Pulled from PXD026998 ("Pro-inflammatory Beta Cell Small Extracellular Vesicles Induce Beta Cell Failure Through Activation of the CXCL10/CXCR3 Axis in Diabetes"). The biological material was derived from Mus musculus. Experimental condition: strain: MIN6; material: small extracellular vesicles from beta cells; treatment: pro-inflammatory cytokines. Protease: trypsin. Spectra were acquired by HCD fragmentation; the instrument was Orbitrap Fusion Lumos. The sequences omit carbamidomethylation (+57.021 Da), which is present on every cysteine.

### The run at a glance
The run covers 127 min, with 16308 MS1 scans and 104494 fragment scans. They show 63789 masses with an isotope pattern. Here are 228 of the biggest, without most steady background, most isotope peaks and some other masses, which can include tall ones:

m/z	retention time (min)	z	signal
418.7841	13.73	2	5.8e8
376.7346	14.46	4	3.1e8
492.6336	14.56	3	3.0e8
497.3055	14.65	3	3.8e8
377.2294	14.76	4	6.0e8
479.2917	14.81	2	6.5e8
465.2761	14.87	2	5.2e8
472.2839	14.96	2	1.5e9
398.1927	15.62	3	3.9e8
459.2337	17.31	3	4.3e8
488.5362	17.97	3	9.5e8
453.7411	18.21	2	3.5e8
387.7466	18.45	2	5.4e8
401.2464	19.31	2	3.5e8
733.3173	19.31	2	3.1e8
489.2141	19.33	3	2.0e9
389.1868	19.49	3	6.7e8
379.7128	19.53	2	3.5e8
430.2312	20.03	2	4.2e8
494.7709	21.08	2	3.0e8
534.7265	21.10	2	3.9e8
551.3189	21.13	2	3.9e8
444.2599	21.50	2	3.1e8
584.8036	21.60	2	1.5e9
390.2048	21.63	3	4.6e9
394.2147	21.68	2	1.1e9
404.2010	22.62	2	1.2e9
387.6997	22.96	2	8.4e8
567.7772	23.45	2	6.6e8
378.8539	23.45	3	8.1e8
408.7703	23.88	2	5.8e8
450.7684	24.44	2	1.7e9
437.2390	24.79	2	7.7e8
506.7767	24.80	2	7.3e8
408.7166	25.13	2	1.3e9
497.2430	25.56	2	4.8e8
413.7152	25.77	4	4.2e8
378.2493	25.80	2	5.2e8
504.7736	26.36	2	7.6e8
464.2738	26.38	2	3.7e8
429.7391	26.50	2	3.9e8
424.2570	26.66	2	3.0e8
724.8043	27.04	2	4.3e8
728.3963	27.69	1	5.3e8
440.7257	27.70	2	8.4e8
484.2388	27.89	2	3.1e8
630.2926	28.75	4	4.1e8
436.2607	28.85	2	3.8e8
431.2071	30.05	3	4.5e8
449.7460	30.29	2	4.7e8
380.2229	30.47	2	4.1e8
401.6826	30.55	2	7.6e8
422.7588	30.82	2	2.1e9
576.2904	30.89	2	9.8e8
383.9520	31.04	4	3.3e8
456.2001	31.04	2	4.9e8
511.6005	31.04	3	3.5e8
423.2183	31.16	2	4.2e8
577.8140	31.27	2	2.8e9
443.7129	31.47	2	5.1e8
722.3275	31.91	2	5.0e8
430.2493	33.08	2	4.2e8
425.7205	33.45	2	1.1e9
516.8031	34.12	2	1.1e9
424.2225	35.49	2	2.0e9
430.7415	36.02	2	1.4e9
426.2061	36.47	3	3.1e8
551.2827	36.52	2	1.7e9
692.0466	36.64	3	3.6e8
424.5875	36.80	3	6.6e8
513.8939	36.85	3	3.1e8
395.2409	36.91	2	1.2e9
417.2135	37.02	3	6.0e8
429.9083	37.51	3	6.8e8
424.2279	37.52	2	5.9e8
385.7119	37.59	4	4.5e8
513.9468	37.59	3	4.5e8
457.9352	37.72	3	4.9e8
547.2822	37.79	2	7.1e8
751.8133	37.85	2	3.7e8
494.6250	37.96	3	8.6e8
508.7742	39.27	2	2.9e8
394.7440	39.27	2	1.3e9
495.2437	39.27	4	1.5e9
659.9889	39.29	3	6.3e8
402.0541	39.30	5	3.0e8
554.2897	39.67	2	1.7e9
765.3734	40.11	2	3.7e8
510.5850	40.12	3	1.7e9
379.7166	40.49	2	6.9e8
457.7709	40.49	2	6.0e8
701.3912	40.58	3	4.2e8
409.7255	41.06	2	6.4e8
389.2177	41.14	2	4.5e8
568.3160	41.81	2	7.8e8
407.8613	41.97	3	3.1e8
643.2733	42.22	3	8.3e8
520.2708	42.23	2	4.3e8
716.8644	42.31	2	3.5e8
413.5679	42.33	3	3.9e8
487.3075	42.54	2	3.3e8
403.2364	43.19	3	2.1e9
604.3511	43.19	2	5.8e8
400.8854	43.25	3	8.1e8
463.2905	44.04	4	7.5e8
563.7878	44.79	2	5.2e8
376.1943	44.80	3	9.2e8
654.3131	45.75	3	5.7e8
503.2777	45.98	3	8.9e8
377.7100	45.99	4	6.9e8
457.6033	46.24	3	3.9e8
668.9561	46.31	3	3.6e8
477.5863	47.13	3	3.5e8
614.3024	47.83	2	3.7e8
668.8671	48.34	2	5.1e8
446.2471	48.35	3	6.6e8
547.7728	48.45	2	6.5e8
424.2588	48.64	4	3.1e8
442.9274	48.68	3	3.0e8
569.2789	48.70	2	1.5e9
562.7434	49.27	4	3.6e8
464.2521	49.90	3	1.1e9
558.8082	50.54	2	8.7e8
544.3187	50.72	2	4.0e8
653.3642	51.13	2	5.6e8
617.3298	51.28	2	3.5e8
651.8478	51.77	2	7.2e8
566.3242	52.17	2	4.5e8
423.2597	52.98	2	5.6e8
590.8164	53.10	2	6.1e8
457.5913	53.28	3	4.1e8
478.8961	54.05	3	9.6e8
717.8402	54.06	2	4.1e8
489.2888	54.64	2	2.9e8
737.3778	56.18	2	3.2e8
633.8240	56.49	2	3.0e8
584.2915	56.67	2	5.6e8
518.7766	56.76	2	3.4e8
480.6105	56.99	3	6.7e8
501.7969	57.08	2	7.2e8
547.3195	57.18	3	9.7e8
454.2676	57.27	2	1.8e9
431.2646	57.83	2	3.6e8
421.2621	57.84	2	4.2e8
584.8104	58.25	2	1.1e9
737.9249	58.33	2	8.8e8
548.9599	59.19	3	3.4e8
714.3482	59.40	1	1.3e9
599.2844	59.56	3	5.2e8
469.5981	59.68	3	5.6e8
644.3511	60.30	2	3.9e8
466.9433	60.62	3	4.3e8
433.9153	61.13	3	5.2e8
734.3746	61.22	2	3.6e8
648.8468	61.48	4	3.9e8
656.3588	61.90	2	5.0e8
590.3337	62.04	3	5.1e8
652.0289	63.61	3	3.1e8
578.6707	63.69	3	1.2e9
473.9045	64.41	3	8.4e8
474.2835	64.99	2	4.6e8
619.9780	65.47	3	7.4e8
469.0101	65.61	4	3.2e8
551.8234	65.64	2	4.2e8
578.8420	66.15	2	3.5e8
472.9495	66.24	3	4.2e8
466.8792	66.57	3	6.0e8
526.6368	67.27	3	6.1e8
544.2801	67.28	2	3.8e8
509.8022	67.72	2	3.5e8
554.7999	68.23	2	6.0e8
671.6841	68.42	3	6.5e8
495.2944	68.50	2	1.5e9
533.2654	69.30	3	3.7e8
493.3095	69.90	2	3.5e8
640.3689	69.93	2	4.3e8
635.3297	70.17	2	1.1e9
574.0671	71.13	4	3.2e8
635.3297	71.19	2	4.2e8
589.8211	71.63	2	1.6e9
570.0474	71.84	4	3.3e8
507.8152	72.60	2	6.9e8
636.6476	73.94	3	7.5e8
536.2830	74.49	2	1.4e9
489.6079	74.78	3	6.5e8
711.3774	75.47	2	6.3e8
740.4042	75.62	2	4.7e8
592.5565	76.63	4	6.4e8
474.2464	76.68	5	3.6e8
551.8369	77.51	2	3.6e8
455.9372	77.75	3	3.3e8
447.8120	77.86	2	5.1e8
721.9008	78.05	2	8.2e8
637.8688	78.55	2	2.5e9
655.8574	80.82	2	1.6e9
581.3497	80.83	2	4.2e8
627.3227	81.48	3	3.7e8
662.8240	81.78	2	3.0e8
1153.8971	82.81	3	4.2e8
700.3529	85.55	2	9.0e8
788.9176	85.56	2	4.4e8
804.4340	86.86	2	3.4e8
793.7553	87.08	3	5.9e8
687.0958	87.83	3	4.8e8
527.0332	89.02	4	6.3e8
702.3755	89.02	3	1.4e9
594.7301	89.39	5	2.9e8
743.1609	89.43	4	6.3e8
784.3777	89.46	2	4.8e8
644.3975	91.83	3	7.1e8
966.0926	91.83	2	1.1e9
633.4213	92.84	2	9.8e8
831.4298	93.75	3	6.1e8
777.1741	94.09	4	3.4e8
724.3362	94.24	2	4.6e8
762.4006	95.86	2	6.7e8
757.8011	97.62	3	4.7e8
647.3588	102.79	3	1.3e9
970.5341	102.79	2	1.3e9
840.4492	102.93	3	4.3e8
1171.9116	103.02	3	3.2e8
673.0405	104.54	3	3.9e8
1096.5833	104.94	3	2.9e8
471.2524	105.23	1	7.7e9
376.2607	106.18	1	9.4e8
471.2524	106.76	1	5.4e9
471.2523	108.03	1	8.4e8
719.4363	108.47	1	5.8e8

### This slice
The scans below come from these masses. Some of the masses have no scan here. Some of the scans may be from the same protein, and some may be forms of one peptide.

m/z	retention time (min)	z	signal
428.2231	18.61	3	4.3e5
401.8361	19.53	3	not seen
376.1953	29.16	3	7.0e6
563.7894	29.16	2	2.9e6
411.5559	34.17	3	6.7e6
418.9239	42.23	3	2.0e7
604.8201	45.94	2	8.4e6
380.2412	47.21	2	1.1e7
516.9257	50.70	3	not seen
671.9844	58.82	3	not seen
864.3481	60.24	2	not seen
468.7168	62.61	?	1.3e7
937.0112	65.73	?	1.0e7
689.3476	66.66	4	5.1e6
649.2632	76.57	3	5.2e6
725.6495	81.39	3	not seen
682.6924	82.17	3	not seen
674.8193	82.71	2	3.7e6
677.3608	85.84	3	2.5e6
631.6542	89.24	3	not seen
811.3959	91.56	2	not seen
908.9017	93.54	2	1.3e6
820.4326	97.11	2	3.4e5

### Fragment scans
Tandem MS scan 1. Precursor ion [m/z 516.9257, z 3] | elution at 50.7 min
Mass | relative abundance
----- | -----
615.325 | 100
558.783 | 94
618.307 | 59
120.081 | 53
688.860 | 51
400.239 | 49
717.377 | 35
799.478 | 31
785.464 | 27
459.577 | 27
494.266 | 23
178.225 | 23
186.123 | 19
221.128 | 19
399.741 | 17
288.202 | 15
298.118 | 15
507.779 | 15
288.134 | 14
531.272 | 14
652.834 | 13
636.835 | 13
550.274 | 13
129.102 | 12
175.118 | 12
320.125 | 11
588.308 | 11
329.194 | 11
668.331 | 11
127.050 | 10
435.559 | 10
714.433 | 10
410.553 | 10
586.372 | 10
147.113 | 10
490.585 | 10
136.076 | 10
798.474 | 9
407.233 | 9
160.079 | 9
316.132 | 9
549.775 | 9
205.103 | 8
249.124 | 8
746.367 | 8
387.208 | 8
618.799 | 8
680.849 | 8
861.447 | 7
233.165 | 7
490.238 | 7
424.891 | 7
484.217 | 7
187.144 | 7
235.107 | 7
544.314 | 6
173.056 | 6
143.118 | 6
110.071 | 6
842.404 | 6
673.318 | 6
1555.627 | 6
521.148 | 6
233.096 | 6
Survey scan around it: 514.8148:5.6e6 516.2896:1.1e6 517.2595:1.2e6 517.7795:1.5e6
Plausible peptides: {"GDFLENHYRELR": "very high"}
Interpreted peaks:
175.12  y1+
288.20  y2+
494.27  y7++
558.78  y8++
615.33  y9++
410.55  y9+++
688.86  y10++
459.58  y10+++
746.37  y11++
173.06  b2+
320.13  b3+
549.78  y8-H2O++
550.27  y8-NH3++
110.07  H immonium
120.08  F immonium
136.08  Y immonium

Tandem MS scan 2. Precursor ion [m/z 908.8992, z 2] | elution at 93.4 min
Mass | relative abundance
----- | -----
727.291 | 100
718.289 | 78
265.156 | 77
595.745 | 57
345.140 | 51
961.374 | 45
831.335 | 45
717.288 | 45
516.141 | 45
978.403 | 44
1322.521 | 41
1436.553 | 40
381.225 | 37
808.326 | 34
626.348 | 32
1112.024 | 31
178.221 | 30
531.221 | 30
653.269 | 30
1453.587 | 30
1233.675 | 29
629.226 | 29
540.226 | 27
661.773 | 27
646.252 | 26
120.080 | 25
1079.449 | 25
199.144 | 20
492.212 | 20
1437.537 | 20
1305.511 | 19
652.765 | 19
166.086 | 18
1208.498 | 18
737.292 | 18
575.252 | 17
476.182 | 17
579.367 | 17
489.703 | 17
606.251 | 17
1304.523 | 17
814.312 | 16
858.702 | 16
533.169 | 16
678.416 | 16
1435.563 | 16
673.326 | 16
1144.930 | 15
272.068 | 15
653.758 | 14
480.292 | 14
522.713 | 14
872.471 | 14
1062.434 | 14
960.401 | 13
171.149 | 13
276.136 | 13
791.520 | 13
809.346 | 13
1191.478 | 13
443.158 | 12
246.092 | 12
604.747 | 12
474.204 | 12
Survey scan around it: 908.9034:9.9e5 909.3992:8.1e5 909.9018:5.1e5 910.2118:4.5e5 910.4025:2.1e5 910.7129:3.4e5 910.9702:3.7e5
Plausible peptides: {"QCEDLANFTENMVVF": "very high"}
Interpreted peaks:
166.09  y1+
265.16  y2+
533.17  b4+
646.25  b5+
717.29  b6+
831.34  b7+
978.40  b8+
1079.45  b9+
1208.50  b10+
1322.52  b11+
1453.59  b12+
272.07  b2-NH3+
516.14  b4-NH3+
629.23  b5-NH3+
814.31  b7-NH3+
960.40  b8-H2O+
961.37  b8-NH3+
1062.43  b9-NH3+
1191.48  b10-NH3+
1304.52  b11-H2O+
1305.51  b11-NH3+
1435.56  b12-H2O+
1436.55  b12-NH3+
171.15  internal VV-CO
199.14  internal VV
246.09  internal NM
345.14  internal TEN
474.20  internal ENMV
476.18  internal TENM
492.21  internal NFTE
120.08  F immonium

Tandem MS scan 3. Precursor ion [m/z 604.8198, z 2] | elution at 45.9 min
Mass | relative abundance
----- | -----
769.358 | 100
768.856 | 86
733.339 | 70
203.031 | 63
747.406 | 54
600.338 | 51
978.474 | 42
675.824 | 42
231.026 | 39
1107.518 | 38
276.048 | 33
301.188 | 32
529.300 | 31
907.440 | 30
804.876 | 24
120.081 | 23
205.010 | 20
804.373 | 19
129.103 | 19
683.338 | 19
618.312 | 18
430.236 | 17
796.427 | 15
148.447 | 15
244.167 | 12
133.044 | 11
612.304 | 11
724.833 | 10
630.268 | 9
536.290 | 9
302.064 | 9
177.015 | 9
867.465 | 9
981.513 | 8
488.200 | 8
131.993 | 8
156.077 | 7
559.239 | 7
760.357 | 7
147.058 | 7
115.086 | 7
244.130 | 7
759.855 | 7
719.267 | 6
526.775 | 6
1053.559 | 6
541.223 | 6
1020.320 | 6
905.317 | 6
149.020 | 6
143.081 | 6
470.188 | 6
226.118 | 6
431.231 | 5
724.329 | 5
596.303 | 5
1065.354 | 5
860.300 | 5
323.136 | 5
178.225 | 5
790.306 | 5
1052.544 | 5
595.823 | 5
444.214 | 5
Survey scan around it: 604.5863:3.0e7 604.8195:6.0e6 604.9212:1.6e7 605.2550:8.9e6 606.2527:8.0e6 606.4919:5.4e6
Plausible peptides: {"GVANALAHRYH": "high"}
Interpreted peaks:
156.08  y1+
612.30  y4+
683.34  y5+
796.43  y6+
867.47  y7+
981.51  y8+
1052.54  y9+
526.78  y9++
1053.56  b10+
129.10  a2+
595.82  precursor-H2O++
596.30  precursor-NH3++

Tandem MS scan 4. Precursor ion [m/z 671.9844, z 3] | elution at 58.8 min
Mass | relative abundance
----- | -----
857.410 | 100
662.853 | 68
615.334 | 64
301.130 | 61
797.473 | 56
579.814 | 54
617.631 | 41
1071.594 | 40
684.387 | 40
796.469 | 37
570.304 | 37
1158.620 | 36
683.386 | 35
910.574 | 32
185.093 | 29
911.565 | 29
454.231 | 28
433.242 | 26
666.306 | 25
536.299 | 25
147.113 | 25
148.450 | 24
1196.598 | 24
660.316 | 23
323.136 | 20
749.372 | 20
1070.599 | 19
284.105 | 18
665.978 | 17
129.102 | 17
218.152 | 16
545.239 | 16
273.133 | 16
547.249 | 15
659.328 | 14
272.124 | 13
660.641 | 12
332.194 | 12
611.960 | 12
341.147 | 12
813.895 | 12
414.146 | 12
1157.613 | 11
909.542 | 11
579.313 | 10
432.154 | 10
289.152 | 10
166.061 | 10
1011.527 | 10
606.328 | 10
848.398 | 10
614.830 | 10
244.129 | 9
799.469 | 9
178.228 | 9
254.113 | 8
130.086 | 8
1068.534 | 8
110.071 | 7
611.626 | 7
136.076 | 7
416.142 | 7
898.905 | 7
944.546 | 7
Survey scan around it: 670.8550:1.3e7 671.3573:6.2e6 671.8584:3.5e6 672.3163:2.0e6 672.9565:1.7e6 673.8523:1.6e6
Plausible peptides: {"YHSEAFSINFRDAEEAK": "high"}
Interpreted peaks:
147.11  y1+
218.15  y2+
749.37  y13++
813.90  y14++
857.41  y15++
617.63  y16+++
301.13  b2+
898.91  b15++
129.10  y1-H2O+
130.09  y1-NH3+
848.40  y15-H2O++
273.13  a2+
665.98  precursor-H2O+++
666.31  precursor-NH3+++
110.07  H immonium
136.08  Y immonium

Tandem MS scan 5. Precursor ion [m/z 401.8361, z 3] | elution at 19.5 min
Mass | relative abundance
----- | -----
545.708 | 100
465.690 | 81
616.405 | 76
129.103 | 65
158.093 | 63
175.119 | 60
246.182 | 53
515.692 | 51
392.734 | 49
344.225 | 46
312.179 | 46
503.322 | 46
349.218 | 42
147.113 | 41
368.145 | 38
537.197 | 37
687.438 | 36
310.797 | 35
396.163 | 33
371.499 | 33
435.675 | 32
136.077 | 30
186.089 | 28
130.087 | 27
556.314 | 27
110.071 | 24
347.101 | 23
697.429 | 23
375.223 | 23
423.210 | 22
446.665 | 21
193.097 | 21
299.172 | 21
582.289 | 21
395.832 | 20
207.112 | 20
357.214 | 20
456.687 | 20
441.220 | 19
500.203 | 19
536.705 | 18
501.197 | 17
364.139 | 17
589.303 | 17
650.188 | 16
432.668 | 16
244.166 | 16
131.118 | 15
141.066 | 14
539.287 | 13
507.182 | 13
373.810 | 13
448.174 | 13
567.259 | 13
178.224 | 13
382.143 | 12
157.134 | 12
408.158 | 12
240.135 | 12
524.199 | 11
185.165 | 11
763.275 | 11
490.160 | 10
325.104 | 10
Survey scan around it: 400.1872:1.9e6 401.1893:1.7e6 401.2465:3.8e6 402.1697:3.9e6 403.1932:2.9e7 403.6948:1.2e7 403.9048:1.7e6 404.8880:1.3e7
Plausible peptides: {"ICPQPEEHR with a calcium ion in place of two protons (+37.947 Da); the site is not settled": "high"}
Interpreted peaks:
175.12  y1+
312.18  y2+
441.22  y3+
465.69  y7++
310.80  y7+++
545.71  y8++
364.14  y8+++
763.28  b6+
158.09  y1-NH3+
423.21  y3-H2O+
408.16  y6-H2O++
456.69  y7-H2O++
536.71  y8-H2O++
537.20  y8-NH3++
395.83  precursor-H2O+++
396.16  precursor-NH3+++
490.16  internal PQPE(+37.95)
110.07  H immonium

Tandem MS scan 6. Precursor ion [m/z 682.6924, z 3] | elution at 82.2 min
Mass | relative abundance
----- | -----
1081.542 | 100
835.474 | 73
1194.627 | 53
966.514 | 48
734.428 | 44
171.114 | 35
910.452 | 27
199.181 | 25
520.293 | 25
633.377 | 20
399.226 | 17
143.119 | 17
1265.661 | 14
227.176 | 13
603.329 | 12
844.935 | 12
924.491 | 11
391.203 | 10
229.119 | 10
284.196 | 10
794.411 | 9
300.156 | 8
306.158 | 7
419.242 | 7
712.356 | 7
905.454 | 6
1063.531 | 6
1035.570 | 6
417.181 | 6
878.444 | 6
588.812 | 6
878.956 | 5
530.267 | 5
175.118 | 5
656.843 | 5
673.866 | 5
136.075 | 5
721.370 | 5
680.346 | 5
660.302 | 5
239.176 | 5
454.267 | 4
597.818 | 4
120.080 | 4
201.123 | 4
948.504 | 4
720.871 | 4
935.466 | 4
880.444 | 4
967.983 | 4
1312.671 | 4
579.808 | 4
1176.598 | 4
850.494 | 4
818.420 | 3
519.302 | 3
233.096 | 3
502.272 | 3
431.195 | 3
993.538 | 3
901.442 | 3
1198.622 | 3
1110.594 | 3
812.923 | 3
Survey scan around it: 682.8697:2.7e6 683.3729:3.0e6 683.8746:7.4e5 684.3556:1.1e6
Plausible peptides: {"LIMTFQNYGQALFKPM(+15.99)K": "very high"}
Interpreted peaks:
391.20  y3+
519.30  y4+
850.49  y7+
1035.57  y9+
1198.62  y10+
1312.67  y11+
656.84  y11++
720.87  y12++
794.41  y13++
844.94  y14++
910.45  y15++
227.18  b2+
502.27  y4-NH3+
712.36  y12-NH3++
901.44  y15-H2O++
199.18  a2+
120.08  F immonium
136.08  Y immonium
721.37  y12++ isotope
Probable co-eluting peptide: VALDMTTLTIMR (2+), giving b2+ 171.11, y1+ 175.12, b3+ 284.20, y2+ 306.16, b4+ 399.23, y4+ 520.29, b5+ 530.27, y5+ 633.38, y6+ 734.43, y7+ 835.47, y8+ 966.51, y9+ 1081.54, y10+ 1194.63, y11+ 1265.66

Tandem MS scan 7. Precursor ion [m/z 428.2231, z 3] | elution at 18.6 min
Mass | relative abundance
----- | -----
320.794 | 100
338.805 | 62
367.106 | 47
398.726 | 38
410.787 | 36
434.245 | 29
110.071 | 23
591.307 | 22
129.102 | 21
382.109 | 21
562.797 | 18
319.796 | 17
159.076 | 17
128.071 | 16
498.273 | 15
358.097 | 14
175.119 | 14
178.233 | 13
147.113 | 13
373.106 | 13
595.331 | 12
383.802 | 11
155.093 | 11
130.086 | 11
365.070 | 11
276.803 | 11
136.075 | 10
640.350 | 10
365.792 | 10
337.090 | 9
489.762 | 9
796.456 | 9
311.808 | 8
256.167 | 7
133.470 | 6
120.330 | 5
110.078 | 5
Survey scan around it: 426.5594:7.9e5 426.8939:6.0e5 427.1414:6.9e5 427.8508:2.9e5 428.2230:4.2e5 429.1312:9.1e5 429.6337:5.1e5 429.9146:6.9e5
Plausible peptides: {"TGEQAPSSPPRR": "very high"}
Interpreted peaks:
175.12  y1+
398.73  y7++
434.25  y8++
498.27  y9++
562.80  y10++
591.31  y11++
159.08  b2+
595.33  y5-NH3+
489.76  y9-NH3++

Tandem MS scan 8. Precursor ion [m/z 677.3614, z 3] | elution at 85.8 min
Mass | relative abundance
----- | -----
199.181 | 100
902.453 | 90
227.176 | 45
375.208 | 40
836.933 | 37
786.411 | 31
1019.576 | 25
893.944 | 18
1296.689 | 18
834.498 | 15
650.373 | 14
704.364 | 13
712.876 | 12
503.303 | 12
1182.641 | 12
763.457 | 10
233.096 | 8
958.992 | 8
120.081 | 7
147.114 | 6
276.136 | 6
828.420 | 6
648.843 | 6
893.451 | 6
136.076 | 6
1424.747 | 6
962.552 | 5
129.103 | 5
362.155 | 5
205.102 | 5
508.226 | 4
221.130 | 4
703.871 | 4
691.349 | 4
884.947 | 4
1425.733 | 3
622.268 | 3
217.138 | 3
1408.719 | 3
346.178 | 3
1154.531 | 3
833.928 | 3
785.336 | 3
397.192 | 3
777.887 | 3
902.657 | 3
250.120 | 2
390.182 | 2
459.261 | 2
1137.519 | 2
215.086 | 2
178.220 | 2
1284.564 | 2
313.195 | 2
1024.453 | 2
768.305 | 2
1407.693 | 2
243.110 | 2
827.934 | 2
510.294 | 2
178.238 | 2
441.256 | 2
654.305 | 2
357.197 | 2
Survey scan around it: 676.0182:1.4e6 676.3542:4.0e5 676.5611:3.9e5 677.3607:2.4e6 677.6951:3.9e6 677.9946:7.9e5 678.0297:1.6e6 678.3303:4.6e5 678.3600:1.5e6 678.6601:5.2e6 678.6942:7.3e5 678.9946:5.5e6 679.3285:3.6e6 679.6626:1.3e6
Against scan 6, this peptide measures about 15.99 Da lighter. The peaks in common include that scan's b2+. Shifted by that mass: scan 6's y3+ to 375.21, y4+ to 503.30, y7+ to 834.50, y9+ to 1019.58, y10+ to 1182.64.
Plausible peptides: {"LIMTFQNYGQALFKPMK": "very high"}
Interpreted peaks:
147.11  y1+
375.21  y3+
503.30  y4+
650.37  y5+
763.46  y6+
834.50  y7+
962.55  y8+
1019.58  y9+
510.29  y9++
1182.64  y10+
1296.69  y11+
648.84  y11++
1424.75  y12+
712.88  y12++
786.41  y13++
836.93  y14++
902.45  y15++
958.99  y16++
227.18  b2+
459.26  b4+
129.10  y1-H2O+
357.20  y3-H2O+
704.36  y12-NH3++
827.93  y14-H2O++
893.45  y15-H2O++
893.94  y15-NH3++
441.26  b4-H2O+
199.18  a2+
205.10  internal MT-CO
215.09  internal MT-H2O
233.10  internal MT
243.11  internal QN
276.14  internal FQ
346.18  internal IMT
390.18  internal FQN
508.23  internal MTFQ
120.08  F immonium
136.08  Y immonium

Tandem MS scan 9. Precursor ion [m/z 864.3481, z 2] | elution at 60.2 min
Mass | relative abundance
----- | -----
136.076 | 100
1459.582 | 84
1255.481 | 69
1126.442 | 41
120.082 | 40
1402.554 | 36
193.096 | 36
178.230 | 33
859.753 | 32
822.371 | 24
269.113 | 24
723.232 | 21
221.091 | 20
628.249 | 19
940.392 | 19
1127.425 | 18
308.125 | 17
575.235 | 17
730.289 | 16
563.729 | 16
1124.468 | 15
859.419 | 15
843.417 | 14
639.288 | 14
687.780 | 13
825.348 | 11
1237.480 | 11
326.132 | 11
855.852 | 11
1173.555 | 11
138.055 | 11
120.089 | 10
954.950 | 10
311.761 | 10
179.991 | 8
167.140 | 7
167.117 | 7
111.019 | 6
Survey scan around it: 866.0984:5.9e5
Plausible peptides: {"YGDFRADDADEFGYS": "very high"}
Interpreted peaks:
269.11  y2+
326.13  y3+
221.09  b2+
639.29  b5+
825.35  b7+
940.39  b8+
1126.44  b10+
563.73  b10++
1255.48  b11+
628.25  b11++
1402.55  b12+
1459.58  b13+
730.29  b13++
687.78  y12-H2O++
1237.48  b11-H2O+
193.10  a2+
308.13  a3+
120.08  F immonium
136.08  Y immonium

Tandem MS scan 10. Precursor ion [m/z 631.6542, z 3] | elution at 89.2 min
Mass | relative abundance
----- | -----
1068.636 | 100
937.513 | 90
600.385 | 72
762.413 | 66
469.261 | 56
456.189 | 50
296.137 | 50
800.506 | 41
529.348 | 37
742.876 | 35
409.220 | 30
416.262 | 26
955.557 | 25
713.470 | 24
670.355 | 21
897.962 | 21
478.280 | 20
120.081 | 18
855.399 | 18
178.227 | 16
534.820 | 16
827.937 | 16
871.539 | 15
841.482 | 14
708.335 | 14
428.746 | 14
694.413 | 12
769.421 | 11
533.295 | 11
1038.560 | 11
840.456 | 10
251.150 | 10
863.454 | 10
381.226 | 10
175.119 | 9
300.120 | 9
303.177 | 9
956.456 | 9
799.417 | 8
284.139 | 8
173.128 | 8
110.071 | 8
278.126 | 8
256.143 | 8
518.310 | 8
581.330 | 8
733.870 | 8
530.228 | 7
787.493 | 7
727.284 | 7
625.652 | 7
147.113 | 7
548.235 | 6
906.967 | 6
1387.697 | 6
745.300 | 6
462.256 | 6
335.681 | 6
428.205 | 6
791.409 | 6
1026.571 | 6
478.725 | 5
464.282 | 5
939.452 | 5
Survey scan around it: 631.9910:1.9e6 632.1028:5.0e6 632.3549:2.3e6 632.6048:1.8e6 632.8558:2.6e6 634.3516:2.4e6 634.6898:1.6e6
Plausible peptides: {"ASHLPSDFTPAVHASLDK": "very high"}
Interpreted peaks:
147.11  y1+
462.26  y4+
533.30  y5+
670.36  y6+
335.68  y6++
769.42  y7+
840.46  y8+
937.51  y9+
469.26  y9++
1038.56  y10+
1387.70  y13+
742.88  y14++
799.42  y15++
296.14  b3+
409.22  b4+
708.34  b7+
855.40  b8+
428.21  b8++
956.46  b9+
478.73  b9++
733.87  y14-H2O++
278.13  b3-H2O+
381.23  a4+
625.65  precursor-H2O+++
300.12  internal PSD
548.24  internal PSDFT
110.07  H immonium
120.08  F immonium

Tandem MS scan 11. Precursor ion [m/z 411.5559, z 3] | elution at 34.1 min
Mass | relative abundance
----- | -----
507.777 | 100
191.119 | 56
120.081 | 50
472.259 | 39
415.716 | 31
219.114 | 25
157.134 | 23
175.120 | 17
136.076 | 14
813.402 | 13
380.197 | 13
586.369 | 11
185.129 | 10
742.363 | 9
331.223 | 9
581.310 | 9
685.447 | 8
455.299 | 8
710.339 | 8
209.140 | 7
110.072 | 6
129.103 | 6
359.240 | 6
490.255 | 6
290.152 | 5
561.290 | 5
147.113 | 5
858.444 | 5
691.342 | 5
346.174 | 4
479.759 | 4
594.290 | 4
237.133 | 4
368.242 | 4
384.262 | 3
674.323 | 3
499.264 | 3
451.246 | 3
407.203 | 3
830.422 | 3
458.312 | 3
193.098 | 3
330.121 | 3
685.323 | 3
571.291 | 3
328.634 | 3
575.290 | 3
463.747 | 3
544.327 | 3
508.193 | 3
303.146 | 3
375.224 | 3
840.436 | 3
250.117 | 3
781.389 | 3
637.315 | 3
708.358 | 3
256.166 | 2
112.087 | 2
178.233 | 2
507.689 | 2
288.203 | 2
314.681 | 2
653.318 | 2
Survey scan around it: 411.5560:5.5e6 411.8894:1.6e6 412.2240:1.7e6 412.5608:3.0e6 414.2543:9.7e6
Plausible peptides: {"AFALAGNQERR": "very high"}
Interpreted peaks:
175.12  y1+
331.22  y2+
380.20  y6++
830.42  y7+
415.72  y7++
472.26  y8++
507.78  y9++
581.31  y10++
219.11  b2+
290.15  b3+
571.29  y4-NH3+
742.36  y6-NH3+
813.40  y7-NH3+
407.20  y7-NH3++
463.75  y8-NH3++
499.26  y9-NH3++
191.12  a2+
157.13  internal AL-CO
185.13  internal AL
256.17  internal ALA
112.09  R-NH3 immonium
120.08  F immonium

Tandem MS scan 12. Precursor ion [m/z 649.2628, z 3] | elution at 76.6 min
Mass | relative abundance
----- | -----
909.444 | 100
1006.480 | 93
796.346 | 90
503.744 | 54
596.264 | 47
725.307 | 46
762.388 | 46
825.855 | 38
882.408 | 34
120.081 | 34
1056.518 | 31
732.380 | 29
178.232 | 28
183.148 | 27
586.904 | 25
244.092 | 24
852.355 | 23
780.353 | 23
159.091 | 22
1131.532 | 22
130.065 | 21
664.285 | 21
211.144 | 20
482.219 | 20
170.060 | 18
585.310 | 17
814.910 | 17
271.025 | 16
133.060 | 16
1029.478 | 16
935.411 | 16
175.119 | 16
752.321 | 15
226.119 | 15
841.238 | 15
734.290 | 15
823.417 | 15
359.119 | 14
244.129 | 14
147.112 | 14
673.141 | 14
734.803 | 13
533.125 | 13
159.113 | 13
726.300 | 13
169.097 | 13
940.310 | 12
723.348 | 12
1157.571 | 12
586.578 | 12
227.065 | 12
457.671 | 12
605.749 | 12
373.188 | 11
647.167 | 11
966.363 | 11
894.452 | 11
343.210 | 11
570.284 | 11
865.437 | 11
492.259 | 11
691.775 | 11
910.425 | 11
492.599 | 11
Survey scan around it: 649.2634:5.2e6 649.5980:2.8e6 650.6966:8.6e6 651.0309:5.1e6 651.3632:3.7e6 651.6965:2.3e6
Plausible peptides: {"DQDFNPAVPLAENFCR, carrying an iron(III) ion in place of three protons (+52.911 Da) at an undetermined site": "high"}
Interpreted peaks:
175.12  y1+
482.22  y3+
596.26  y4+
725.31  y5+
796.35  y6+
1006.48  y8+
503.74  y8++
244.09  b2+
673.14  b5+
841.24  b7+
940.31  b8+
227.07  b2-NH3+
120.08  F immonium

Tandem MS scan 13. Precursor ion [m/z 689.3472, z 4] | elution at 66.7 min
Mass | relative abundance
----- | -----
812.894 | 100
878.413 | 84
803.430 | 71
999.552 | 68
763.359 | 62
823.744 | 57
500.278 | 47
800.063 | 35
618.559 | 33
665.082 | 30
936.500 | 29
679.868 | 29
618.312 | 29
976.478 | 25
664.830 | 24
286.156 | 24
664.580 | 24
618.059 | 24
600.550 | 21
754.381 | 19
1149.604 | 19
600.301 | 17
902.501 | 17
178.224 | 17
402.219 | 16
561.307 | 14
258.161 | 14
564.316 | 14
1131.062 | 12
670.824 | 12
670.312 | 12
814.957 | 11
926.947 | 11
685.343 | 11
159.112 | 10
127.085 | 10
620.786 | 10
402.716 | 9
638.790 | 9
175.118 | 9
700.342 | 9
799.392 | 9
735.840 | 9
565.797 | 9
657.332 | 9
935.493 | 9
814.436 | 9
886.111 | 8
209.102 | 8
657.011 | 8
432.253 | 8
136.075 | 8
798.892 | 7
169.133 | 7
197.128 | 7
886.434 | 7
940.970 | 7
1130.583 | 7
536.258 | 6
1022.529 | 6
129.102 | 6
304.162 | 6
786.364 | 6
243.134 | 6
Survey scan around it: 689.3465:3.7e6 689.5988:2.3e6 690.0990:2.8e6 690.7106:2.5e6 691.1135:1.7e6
Plausible peptides: {"VWAHYEERPVEEVMPVLEEKER": "very high"}
Interpreted peaks:
175.12  y1+
304.16  y2+
432.25  y3+
561.31  y4+
803.43  y6+
402.22  y6++
902.50  y7+
999.55  y8+
500.28  y8++
1130.58  y9+
565.80  y9++
657.01  y16+++
1131.06  y18++
754.38  y18+++
800.06  y19+++
600.30  y19++++
823.74  y20+++
618.06  y20++++
664.58  y21++++
286.16  b2+
786.36  b6+
536.26  b8++
763.36  b12++
812.89  b13++
878.41  b14++
926.95  b15++
976.48  b16++
258.16  a2+
169.13  internal PV-CO
197.13  internal PV
209.10  internal AH
243.13  internal LE
136.08  Y immonium
600.55  y19++++ isotope
618.31  y20++++ isotope
618.56  y20++++ 2nd isotope
664.83  y21++++ isotope
665.08  y21++++ 2nd isotope

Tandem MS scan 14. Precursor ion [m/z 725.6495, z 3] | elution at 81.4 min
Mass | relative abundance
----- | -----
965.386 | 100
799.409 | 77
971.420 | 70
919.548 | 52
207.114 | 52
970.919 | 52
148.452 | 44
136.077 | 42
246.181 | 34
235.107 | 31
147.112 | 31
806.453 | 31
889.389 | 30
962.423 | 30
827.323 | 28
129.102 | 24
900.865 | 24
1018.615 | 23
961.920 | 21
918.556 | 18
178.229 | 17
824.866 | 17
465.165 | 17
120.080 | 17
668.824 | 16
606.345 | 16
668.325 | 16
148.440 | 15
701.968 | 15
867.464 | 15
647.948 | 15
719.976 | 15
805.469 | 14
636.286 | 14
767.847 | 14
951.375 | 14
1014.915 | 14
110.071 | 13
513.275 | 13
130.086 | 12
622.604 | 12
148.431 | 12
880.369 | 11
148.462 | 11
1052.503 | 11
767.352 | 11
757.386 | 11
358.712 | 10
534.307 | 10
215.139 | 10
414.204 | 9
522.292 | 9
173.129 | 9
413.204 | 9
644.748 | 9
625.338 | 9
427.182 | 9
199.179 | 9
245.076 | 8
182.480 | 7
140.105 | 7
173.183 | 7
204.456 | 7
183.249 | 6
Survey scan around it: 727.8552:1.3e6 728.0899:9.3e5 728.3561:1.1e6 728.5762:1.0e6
Plausible peptides: {"AYYEDSPQQVFSAEFEVK plus a calcium ion in place of two protons (+37.947 Da), site not determined": "low"}
Interpreted peaks:
147.11  y1+
246.18  y2+
522.29  y4+
767.35  y13++
824.87  y14++
889.39  y15++
970.92  y16++
701.97  y17+++
235.11  b2+
129.10  y1-H2O+
130.09  y1-NH3+
880.37  y15-H2O++
961.92  y16-H2O++
207.11  a2+
719.98  precursor-NH3+++
120.08  F immonium
136.08  Y immonium
767.85  y13++ isotope
962.42  y16-H2O++ isotope
971.42  y16++ isotope

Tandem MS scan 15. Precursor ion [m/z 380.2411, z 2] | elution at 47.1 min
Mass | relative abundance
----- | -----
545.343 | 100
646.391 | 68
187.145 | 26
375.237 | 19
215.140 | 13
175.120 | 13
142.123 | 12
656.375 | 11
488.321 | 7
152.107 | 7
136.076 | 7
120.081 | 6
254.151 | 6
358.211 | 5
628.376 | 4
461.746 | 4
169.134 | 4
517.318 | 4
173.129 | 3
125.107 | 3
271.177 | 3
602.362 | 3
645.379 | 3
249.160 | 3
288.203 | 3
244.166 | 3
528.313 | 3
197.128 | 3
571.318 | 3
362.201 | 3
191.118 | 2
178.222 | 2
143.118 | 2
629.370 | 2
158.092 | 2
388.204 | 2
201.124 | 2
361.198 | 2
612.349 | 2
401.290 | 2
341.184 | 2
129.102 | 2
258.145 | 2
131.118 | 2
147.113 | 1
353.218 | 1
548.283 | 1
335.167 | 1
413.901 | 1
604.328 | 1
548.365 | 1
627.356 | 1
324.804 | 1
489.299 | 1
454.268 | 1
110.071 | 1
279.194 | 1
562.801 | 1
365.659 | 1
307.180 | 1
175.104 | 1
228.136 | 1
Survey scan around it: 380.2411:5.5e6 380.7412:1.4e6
Plausible peptides: {"LTGISIR": "high"}
Interpreted peaks:
175.12  y1+
288.20  y2+
375.24  y3+
488.32  y4+
545.34  y5+
646.39  y6+
215.14  b2+
158.09  y1-NH3+
271.18  y2-NH3+
358.21  y3-NH3+
528.31  y5-NH3+
628.38  y6-H2O+
629.37  y6-NH3+
197.13  b2-H2O+
254.15  b3-H2O+
454.27  b5-H2O+
187.15  a2+
244.17  a3+
173.13  internal IS-CO
201.12  internal IS
258.15  internal GIS

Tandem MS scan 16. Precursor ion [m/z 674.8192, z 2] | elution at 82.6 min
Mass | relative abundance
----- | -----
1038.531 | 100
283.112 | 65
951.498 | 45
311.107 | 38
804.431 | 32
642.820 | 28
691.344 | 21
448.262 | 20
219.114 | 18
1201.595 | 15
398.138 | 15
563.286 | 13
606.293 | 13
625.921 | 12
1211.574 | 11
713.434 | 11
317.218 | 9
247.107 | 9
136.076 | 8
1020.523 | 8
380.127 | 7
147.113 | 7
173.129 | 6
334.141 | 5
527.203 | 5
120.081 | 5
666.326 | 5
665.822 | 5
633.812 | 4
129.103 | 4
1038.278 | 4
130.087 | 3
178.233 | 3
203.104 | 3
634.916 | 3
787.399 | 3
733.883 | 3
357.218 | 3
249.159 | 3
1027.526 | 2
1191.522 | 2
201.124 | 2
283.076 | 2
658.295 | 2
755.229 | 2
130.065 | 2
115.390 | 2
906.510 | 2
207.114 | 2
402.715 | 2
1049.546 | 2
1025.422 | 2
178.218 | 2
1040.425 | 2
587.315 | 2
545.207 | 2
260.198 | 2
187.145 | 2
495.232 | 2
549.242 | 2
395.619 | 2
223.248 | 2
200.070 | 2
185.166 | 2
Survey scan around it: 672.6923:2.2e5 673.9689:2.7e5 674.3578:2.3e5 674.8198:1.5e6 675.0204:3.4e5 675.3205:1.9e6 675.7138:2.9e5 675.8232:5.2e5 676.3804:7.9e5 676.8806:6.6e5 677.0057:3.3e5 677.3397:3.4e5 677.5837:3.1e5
Plausible peptides: {"M(+15.99)YSFLQDMGLK": "very high"}
Interpreted peaks:
147.11  y1+
260.20  y2+
317.22  y3+
448.26  y4+
563.29  y5+
691.34  y6+
804.43  y7+
402.72  y7++
951.50  y8+
1038.53  y9+
1201.60  y10+
311.11  b2+
398.14  b3+
545.21  b4+
658.30  b5+
129.10  y1-H2O+
130.09  y1-NH3+
787.40  y7-NH3+
1020.52  y9-H2O+
247.11  b2-CH4SO+
334.14  b3-CH4SO+
380.13  b3-H2O+
527.20  b4-H2O+
283.11  a2+
642.82  precursor-CH4SO++
120.08  F immonium
136.08  Y immonium

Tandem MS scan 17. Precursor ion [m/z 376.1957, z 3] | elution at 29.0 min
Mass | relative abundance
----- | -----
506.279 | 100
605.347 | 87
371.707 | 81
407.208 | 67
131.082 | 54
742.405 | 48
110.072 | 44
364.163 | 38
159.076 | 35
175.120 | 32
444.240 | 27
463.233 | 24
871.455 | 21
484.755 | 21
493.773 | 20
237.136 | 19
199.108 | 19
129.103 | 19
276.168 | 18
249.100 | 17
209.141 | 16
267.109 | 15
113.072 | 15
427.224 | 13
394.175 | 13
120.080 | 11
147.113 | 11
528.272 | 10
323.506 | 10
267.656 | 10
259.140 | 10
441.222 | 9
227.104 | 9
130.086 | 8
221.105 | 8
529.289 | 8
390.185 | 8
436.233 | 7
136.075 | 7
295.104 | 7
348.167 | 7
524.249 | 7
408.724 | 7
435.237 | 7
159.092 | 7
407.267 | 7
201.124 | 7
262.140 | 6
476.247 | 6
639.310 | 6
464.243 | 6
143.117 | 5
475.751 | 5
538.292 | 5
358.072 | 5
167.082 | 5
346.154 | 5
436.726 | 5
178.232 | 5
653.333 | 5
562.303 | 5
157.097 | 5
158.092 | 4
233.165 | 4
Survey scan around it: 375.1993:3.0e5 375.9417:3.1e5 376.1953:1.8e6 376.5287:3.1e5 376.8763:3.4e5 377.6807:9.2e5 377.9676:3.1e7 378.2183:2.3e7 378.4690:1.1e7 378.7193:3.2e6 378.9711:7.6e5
Plausible peptides: {"ASPEHVVMTR": "very high"}
Interpreted peaks:
175.12  y1+
276.17  y2+
407.21  y3+
506.28  y4+
605.35  y5+
742.41  y6+
371.71  y6++
871.46  y7+
436.23  y7++
484.76  y8++
323.51  y8+++
528.27  y9++
159.08  b2+
158.09  y1-NH3+
259.14  y2-NH3+
390.19  y3-NH3+
427.22  y7-H2O++
475.75  y8-H2O++
131.08  a2+
199.11  internal PE-CO
209.14  internal HV-CO
227.10  internal PE
237.14  internal HV
249.10  internal EH-H2O
267.11  internal EH
346.15  internal PEH-H2O
364.16  internal PEH
463.23  internal PEHV
562.30  internal PEHVV
110.07  H immonium

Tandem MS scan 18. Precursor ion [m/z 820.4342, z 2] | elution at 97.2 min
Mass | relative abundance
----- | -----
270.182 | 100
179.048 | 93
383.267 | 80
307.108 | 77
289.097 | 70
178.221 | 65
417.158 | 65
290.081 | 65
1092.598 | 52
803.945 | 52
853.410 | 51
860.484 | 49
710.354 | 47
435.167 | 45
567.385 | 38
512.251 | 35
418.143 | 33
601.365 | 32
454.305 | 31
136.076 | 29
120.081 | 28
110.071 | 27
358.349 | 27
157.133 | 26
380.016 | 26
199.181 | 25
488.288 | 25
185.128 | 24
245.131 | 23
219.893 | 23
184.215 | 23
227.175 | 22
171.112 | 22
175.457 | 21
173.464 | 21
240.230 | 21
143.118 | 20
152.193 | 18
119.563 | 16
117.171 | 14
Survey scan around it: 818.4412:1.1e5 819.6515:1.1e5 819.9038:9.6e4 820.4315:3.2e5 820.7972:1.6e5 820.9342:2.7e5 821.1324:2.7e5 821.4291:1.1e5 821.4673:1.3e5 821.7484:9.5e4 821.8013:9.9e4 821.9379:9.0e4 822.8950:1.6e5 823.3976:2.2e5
Plausible peptides: {"GLVLIAFSQYLQQC": "very high"}
Interpreted peaks:
179.05  y1+
307.11  y2+
435.17  y3+
171.11  b2+
270.18  b3+
383.27  b4+
567.39  b6+
1092.60  b10+
289.10  y2-H2O+
290.08  y2-NH3+
417.16  y3-H2O+
418.14  y3-NH3+
143.12  a2+
157.13  internal IA-CO
185.13  internal IA
199.18  internal LI-CO
227.18  internal LI
120.08  F immonium
136.08  Y immonium

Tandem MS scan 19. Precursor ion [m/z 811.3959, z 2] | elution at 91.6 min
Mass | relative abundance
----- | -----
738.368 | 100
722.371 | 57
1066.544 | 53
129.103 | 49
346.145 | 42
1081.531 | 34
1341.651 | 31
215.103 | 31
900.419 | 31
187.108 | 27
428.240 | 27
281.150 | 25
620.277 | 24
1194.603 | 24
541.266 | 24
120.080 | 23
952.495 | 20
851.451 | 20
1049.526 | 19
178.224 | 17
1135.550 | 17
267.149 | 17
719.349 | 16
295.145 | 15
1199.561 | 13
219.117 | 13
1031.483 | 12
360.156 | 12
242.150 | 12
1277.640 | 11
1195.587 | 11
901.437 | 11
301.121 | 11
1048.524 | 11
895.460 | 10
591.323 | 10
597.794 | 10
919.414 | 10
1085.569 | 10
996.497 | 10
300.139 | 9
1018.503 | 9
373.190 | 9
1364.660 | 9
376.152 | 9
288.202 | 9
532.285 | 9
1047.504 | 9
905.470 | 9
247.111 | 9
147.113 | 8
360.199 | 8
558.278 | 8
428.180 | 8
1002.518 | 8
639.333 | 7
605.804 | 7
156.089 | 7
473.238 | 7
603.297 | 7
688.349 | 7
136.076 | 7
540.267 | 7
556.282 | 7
Plausible peptides: {"FFKPAMPFDLM(+15.99)VY": "very high"}
Interpreted peaks:
281.15  y2+
428.18  y3+
541.27  y4+
900.42  y7+
1199.56  y10+
295.15  b2+
591.32  b5+
722.37  b6+
1081.53  b9+
1194.60  b10+
597.79  b10++
1341.65  b11+
1135.55  y10-CH4SO+
1277.64  b11-CH4SO+
267.15  a2+
300.14  internal PAM
360.16  internal PFD
360.20  internal LM(+15.99)V
376.15  internal DLM(+15.99)
473.24  internal PFDL
620.28  internal PFDLM(+15.99)
719.35  internal PFDLM(+15.99)V
120.08  F immonium
136.08  Y immonium

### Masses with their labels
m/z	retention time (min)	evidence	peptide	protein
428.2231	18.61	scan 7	TGEQAPSSPPRR	Ptprf
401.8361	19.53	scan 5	ICPQPEEHR with a calcium ion in place of two protons (+37.947 Da) (unlocalised)	-
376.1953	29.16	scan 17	ASPEHVVMTR	-
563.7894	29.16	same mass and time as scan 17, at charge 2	ASPEHVVMTR	-
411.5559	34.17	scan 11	AFALAGNQERR	-
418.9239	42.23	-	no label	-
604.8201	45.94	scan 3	GVANALAHRYH	-
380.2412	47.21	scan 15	LTGISIR	-
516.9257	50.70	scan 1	GDFLENHYRELR	-
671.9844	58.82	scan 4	YHSEAFSINFRDAEEAK	-
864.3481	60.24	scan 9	YGDFRADDADEFGYS	Snd1
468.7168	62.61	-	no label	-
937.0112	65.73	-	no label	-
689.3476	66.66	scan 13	VWAHYEERPVEEVMPVLEEKER	Snd1
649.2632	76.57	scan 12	DQDFNPAVPLAENFCR with an iron(III) ion in place of three protons (+52.911 Da); the site is not settled	-
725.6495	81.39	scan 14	AYYEDSPQQVFSAEFEVK, carrying a calcium ion in place of two protons (+37.947 Da) at an undetermined site (only a guess)	-
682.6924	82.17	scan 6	LIMTFQNYGQALFKPM(+15.99)K	Fam20c
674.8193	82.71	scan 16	M(+15.99)YSFLQDMGLK	-
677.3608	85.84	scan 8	LIMTFQNYGQALFKPMK	Fam20c
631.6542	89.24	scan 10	ASHLPSDFTPAVHASLDK	-
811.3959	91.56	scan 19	FFKPAMPFDLM(+15.99)VY	-
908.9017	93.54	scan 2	QCEDLANFTENMVVF	-
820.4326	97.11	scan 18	GLVLIAFSQYLQQC	-

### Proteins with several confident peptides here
- Scans 9 and 13: 2 peptides of Staphylococcal nuclease domain-containing protein 1 (Snd1, Q78PY7). These scans cover residues 657-678 and 895-909 of its 910 residues.